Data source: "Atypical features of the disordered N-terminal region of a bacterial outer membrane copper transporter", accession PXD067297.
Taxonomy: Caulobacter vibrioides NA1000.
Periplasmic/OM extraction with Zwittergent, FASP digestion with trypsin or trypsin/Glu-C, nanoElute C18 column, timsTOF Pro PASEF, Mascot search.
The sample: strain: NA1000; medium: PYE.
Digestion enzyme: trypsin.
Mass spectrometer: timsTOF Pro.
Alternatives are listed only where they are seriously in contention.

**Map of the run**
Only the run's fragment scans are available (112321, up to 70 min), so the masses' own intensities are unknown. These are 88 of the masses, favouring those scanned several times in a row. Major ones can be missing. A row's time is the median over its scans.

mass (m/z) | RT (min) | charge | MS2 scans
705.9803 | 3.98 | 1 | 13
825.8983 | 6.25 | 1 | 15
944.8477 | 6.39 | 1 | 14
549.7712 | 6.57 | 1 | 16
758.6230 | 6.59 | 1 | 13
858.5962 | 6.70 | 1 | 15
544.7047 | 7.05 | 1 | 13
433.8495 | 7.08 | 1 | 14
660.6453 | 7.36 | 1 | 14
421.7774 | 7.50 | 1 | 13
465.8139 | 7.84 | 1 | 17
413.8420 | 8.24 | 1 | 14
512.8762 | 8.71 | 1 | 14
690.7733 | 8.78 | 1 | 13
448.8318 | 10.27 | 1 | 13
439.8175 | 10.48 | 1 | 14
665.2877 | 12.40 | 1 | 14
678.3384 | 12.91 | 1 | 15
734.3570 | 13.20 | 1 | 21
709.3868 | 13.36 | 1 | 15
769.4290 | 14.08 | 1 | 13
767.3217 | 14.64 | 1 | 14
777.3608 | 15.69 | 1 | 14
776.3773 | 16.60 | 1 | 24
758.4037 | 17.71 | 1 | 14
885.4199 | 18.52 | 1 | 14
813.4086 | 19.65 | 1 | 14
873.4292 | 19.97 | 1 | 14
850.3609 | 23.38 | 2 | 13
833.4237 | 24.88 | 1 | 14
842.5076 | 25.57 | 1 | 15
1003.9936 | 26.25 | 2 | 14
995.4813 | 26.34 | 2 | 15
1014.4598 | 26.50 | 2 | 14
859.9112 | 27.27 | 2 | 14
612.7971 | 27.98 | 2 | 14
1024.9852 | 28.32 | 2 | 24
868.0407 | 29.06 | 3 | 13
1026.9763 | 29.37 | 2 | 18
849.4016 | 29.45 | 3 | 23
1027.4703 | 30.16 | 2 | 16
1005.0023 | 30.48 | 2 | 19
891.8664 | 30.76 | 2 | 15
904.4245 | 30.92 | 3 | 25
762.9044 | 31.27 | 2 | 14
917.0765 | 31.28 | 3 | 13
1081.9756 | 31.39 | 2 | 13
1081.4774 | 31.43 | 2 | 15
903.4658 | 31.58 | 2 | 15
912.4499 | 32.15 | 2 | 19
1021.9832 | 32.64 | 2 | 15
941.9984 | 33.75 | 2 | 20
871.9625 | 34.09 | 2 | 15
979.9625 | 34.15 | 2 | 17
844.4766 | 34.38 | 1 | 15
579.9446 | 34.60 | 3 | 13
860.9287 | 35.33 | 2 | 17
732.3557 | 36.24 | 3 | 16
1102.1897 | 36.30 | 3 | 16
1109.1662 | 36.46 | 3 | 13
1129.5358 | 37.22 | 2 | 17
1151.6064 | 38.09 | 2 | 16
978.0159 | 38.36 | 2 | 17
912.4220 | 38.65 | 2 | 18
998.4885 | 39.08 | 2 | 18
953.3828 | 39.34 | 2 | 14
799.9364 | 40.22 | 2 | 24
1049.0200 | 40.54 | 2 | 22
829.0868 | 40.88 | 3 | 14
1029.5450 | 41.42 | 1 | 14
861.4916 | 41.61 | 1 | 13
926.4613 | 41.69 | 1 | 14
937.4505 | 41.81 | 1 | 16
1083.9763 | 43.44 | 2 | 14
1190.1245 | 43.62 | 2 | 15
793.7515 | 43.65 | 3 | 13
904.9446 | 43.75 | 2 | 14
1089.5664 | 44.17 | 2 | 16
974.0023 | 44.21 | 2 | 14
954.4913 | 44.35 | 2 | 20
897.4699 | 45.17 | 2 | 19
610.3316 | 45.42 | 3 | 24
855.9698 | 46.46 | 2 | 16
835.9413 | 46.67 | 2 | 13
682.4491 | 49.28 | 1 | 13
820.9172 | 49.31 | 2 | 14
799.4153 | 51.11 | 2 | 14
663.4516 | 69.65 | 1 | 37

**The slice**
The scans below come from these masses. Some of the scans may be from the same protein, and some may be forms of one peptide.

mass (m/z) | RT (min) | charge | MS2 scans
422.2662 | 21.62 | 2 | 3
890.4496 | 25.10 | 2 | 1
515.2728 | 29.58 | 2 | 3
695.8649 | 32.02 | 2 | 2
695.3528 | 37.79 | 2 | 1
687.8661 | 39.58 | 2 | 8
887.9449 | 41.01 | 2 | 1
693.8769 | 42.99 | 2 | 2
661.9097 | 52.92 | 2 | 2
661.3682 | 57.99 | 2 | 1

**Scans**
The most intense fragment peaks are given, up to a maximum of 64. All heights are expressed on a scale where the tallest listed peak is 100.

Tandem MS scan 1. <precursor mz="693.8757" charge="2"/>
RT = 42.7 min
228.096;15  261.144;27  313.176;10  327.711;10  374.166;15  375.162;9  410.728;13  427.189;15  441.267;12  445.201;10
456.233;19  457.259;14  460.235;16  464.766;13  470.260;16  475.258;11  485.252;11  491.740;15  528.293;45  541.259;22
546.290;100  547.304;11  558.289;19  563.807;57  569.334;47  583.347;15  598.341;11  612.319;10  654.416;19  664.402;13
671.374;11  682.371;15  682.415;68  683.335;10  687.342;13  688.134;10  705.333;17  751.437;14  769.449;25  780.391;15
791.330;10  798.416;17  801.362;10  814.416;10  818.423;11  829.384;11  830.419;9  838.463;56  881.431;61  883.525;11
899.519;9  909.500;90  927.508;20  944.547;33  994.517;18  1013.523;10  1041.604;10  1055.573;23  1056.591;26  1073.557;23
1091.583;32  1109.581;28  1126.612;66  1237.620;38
Labelled peaks: [(261.144, "y2 +LE"), (460.235, "y4 +QA"), (705.333, "y7 +SSA"), (818.423, "y8 +I"), (441.267, "b4"), (569.334, "b5 +Q"), (682.415, "b6 +I"), (769.449, "b7 +S"), (927.508, "b9 +SA"), (1055.573, "b10 +Q"), (1126.612, "b11 +A"), (687.342, "y7-H2O"), (664.402, "b6-H2O"), (751.437, "b7-H2O"), (838.463, "b8-H2O"), (909.500, "b9-H2O"), (1109.581, "b11-NH3"), (654.416, "a6"), (899.519, "a9"), (374.166, "int(SSAQ)")]
Best hit: LLVDQISSAQALE 99%
Protein: Dihydroorotase (CCNA_02526, A0A0H3CAV9)

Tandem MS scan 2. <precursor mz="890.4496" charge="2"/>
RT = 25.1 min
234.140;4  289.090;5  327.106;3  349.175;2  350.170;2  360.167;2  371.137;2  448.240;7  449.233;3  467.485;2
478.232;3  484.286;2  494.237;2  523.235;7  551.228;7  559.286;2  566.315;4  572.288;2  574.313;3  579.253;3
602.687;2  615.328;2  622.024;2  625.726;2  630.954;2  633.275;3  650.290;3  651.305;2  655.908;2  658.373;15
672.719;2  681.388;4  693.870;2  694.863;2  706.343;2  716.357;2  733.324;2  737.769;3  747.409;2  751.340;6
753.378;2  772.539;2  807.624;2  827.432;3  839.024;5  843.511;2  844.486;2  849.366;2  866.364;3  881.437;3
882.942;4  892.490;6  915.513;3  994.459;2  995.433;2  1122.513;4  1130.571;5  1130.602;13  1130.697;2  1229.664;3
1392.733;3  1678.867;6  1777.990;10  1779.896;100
Labelled peaks: [(234.140, "y2 +SK"), (349.175, "y3 +D"), (448.240, "y4 +V"), (658.373, "y6 +PI"), (1130.602, "y11"), (1229.664, "y12 +V"), (615.328, "y12^2"), (1392.733, "y13 +Y"), (289.090, "b3 +AGC[+57.0215]"), (551.228, "b5 +VY"), (650.290, "b6 +V"), (751.340, "b7 +T"), (866.364, "b8 +D"), (1122.513, "b11 +AGK"), (716.357, "b14^2 +PIV"), (733.324, "b7-H2O"), (881.437, "p-H2O^2")]
Best hit: AGC[+57.0215]VYVTDAGKPIVDSK 99%
Protein: Dihydroorotase (CCNA_02526, A0A0H3CAV9)

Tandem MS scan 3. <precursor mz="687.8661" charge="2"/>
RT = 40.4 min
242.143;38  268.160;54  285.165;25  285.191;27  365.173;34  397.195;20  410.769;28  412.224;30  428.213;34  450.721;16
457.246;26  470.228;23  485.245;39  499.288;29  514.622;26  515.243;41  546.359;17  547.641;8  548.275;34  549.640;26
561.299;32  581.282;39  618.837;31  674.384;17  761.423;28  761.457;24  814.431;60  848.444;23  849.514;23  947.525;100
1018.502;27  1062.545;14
Labelled peaks: [(561.299, "y5"), (674.384, "y6 +L"), (761.423, "y7 +S"), (848.444, "y8 +S"), (947.525, "y9 +V"), (1062.545, "y10 +D"), (428.213, "b5"), (814.431, "b9")]
Best hit: AGLADVSSLPVSMK 90%
Protein: Aconitate hydratase (acnA, A0A0H3CE29)

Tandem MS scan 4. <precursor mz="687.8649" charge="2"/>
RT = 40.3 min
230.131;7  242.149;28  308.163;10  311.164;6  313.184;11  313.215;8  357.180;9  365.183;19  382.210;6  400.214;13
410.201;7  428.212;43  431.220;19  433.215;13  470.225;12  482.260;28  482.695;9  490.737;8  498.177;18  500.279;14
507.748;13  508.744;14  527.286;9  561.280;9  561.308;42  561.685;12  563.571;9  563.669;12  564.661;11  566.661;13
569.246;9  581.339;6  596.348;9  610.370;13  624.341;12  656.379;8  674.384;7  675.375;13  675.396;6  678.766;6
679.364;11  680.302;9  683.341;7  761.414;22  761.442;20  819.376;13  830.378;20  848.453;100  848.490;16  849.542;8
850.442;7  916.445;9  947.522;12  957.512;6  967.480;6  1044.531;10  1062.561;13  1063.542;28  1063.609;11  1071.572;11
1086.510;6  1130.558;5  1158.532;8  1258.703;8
The same precursor as scan 3 and at about the same time. The peaks in common include that scan's b5, y5, y6, y7, y8, y9 and y10.
Labelled peaks: [(365.183, "y3 +SMK"), (561.308, "y5 +PV"), (674.384, "y6 +L"), (761.414, "y7 +S"), (848.453, "y8 +S"), (947.522, "y9 +V"), (1062.561, "y10 +D"), (242.149, "b3 +AGL"), (313.184, "b4 +A"), (428.212, "b5 +D"), (527.286, "b6 +V"), (656.379, "y6-H2O"), (1044.531, "y10-H2O"), (410.201, "b5-H2O"), (683.341, "b8-H2O"), (400.214, "a5"), (679.364, "p-NH3^2")]
Best hit: AGLADVSSLPVSMK 99%
Protein: Aconitate hydratase (acnA, A0A0H3CE29)

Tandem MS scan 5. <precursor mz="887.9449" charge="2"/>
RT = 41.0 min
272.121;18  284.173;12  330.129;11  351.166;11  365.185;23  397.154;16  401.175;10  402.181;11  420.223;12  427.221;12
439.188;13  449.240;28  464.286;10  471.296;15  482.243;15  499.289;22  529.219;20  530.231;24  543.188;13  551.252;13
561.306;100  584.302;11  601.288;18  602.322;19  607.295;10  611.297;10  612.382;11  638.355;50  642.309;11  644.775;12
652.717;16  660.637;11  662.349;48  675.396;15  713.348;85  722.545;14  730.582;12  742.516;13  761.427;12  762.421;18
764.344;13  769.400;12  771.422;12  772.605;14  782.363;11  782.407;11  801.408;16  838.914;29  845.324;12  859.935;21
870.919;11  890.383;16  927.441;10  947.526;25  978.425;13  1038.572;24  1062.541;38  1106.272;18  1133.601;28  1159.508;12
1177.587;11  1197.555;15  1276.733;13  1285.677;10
Against scan 3, the neutral mass is about 400.16 Da heavier. The peaks in common include scan 3's y5, y7, y9 and y10.
Labelled peaks: [(365.185, "y3 +SMK"), (561.306, "y5 +PV"), (761.427, "y7 +SL"), (947.526, "y9 +VS"), (1062.541, "y10 +D"), (1133.601, "y11 +A"), (272.121, "b3 +AAE"), (529.219, "b6 +EAG"), (642.309, "b7 +L"), (713.348, "b8 +A"), (927.441, "b10 +DV"), (1285.677, "y13-H2O"), (330.129, "int(AEE)")]
Best hit: AAEEAGLADVSSLPVSMK 99%
Protein: Aconitate hydratase (acnA, A0A0H3CE29)

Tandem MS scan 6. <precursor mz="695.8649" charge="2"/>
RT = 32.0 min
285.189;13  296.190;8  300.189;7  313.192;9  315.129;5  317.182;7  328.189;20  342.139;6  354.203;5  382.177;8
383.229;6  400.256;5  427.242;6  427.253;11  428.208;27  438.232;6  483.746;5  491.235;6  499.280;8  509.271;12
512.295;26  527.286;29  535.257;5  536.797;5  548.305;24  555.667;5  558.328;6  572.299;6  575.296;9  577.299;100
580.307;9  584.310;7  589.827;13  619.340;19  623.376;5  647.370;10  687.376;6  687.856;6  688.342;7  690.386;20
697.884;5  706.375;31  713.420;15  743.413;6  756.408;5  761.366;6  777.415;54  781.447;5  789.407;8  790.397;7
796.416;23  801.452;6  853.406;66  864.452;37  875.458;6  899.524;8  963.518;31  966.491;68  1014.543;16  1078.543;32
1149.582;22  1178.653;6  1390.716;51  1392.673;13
Against scan 3, the neutral mass is about 16.00 Da heavier. Shared peaks include scan 3's b5. Shifted by that mass: scan 3's y5 to 577.299, y6 to 690.386, y7 to 777.415, y8 to 864.452, y9 to 963.518.
Labelled peaks: [(577.299, "y5"), (690.386, "y6 +L"), (777.415, "y7 +S"), (864.452, "y8 +S"), (963.518, "y9 +V"), (1078.543, "y10 +D"), (1149.582, "y11 +A"), (575.296, "y11^2"), (313.192, "b4"), (428.208, "b5 +D"), (527.286, "b6 +V"), (317.182, "y3-CH4SO"), (713.420, "y7-CH4SO"), (899.524, "y9-CH4SO"), (1014.543, "y10-CH4SO"), (509.271, "b6-H2O"), (796.416, "b9-H2O"), (1390.716, "p")]
Best hit: AGLADVSSLPVSM[+15.9949]K 99%
Protein: Aconitate hydratase (acnA, A0A0H3CE29)

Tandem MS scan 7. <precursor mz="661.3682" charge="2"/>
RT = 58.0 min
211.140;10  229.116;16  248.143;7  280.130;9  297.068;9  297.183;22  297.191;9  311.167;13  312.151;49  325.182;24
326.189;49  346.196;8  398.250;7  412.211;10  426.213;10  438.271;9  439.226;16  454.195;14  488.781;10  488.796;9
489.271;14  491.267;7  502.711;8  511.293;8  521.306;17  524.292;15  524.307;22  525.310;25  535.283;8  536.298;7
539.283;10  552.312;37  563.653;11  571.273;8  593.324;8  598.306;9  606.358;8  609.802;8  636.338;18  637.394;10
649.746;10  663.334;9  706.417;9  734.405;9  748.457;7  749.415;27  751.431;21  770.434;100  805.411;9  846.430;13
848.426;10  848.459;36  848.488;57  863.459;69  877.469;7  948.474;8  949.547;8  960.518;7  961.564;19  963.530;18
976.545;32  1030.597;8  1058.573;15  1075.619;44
Labelled peaks: [(346.196, "y3 +VID"), (770.434, "y7"), (325.182, "b3 +INP"), (438.271, "b4 +L"), (552.312, "b5 +N"), (863.459, "b8 +PVD"), (976.545, "b9 +L"), (1075.619, "b10 +V"), (229.116, "y2-H2O"), (535.283, "b5-NH3"), (846.430, "b8-NH3"), (297.191, "a3"), (439.226, "int(NPLN)"), (521.306, "int(PLNPV)"), (524.307, "int(PVDLV)"), (636.338, "int(PLNPVD)"), (637.394, "int(PVDLVI)")]
Best hit: INPLNPVDLVID 99%
Protein: Aconitate hydratase (acnA, A0A0H3CE29)

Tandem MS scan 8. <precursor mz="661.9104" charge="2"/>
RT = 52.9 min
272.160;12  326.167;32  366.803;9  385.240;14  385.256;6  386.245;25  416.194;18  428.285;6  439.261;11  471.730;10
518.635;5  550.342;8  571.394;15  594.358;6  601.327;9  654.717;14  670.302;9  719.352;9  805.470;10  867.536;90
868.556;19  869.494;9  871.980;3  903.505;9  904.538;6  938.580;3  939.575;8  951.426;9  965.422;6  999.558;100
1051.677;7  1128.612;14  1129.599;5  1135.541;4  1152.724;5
Labelled peaks: [(571.394, "y5"), (867.536, "y8 +PAQ"), (938.580, "y9 +A"), (1051.677, "y10 +L"), (1152.724, "y11 +T"), (272.160, "b3 +AVT"), (385.240, "b4 +L")]
Best hit: AVTLAPAQLLGLR 90%
Protein: Dihydroorotase (CCNA_02526, A0A0H3CAV9)

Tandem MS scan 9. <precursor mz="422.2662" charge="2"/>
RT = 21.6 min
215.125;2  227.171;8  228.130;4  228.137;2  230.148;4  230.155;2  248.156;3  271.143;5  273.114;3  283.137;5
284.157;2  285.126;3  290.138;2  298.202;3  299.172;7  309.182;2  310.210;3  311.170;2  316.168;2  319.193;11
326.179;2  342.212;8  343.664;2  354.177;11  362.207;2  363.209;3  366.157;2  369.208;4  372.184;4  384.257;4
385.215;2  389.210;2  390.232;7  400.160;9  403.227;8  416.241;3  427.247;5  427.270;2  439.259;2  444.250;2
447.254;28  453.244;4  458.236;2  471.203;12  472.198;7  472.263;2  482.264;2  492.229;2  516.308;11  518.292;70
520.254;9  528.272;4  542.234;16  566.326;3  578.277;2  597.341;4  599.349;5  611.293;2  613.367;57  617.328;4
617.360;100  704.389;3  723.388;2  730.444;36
Labelled peaks: [(248.156, "y2 +TK"), (319.193, "y3 +A"), (390.232, "y4 +A"), (447.254, "y5 +G"), (518.292, "y6 +A"), (617.360, "y7 +V"), (309.182, "y7^2"), (730.444, "y8 +L"), (227.171, "b2 +IL"), (230.148, "y2-H2O"), (215.125, "y5-H2O^2"), (599.349, "y7-H2O")]
Best hit: ILVAGAATK 99%
Protein: Dihydroorotase (CCNA_02526, A0A0H3CAV9)

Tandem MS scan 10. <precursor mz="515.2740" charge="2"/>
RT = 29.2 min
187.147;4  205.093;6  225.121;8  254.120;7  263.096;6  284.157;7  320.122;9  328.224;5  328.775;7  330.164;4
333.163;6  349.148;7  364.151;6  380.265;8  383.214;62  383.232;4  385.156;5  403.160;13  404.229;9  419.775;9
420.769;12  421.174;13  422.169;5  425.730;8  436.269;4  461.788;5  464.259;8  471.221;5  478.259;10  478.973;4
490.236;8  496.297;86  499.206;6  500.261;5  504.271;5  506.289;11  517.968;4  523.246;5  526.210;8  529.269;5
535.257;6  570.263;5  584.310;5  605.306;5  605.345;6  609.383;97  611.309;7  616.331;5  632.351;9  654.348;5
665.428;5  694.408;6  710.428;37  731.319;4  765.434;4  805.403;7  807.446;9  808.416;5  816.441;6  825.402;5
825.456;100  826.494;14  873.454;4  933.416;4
Labelled peaks: [(383.214, "y3 +AHR"), (496.297, "y4 +L"), (609.383, "y5 +L"), (710.428, "y6 +T"), (825.456, "y7 +D"), (205.093, "b2 +GF"), (320.122, "b3 +D"), (421.174, "b4 +T"), (807.446, "y7-H2O"), (808.416, "y7-NH3"), (404.229, "y7-H2O^2"), (478.259, "y8-NH3^2"), (403.160, "b4-H2O"), (328.224, "int(TLL)"), (330.164, "int(DTL)"), (364.151, "int(FDT)")]
Best hit: GFDTLLAHR 99%
Protein: Dihydroorotase (CCNA_02526, A0A0H3CAV9)

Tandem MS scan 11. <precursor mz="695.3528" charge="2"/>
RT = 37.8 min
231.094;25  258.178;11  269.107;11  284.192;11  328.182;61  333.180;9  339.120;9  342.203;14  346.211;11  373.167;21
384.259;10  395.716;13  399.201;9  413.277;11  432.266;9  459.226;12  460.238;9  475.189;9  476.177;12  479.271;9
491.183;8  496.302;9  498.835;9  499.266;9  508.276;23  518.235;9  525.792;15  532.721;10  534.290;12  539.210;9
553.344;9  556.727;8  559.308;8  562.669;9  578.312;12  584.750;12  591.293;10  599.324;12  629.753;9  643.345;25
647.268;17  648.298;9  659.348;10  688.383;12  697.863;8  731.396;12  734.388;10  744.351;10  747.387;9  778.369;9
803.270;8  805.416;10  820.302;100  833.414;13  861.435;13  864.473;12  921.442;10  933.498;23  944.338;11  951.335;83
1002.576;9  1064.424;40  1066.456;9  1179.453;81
Labelled peaks: [(231.094, "y2 +PD"), (399.201, "b6"), (599.324, "b8 +VT"), (833.414, "b10 +SF"), (805.416, "a10")]
Best hit: AAAAGGVTSFVVQPD 55%
Protein: Dihydroorotase (CCNA_02526, A0A0H3CAV9), if the peptide is right

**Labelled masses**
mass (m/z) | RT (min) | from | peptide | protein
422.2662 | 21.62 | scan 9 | ILVAGAATK | Dihydroorotase (A0A0H3CAV9)
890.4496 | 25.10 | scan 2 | AGC[+57.0215]VYVTDAGKPIVDSK | Dihydroorotase (A0A0H3CAV9)
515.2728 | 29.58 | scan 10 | GFDTLLAHR | Dihydroorotase (A0A0H3CAV9)
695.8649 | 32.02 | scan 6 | AGLADVSSLPVSM[+15.9949]K | acnA
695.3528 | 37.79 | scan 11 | AAAAGGVTSFVVQPD (uncertain) | Dihydroorotase (A0A0H3CAV9), if the peptide is right
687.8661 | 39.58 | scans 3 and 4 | AGLADVSSLPVSMK | acnA
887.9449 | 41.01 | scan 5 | AAEEAGLADVSSLPVSMK | acnA
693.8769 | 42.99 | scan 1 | LLVDQISSAQALE | Dihydroorotase (A0A0H3CAV9)
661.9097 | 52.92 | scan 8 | AVTLAPAQLLGLR | Dihydroorotase (A0A0H3CAV9)
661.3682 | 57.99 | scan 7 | INPLNPVDLVID | acnA

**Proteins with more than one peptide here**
- Scans 1, 2, 8, 9 and 10: 5 peptides of Dihydroorotase (CCNA_02526, A0A0H3CAV9). These scans cover residues 128-136, 152-168, 179-187, 236-248 and 360-372 of its 433 residues. Scan 11 may belong here too.
- Scans 3, 4, 5, 6 and 7: 3 peptides of Aconitate hydratase (acnA, A0A0H3CE29). These scans cover residues 27-44 and 119-130 of its 895 residues.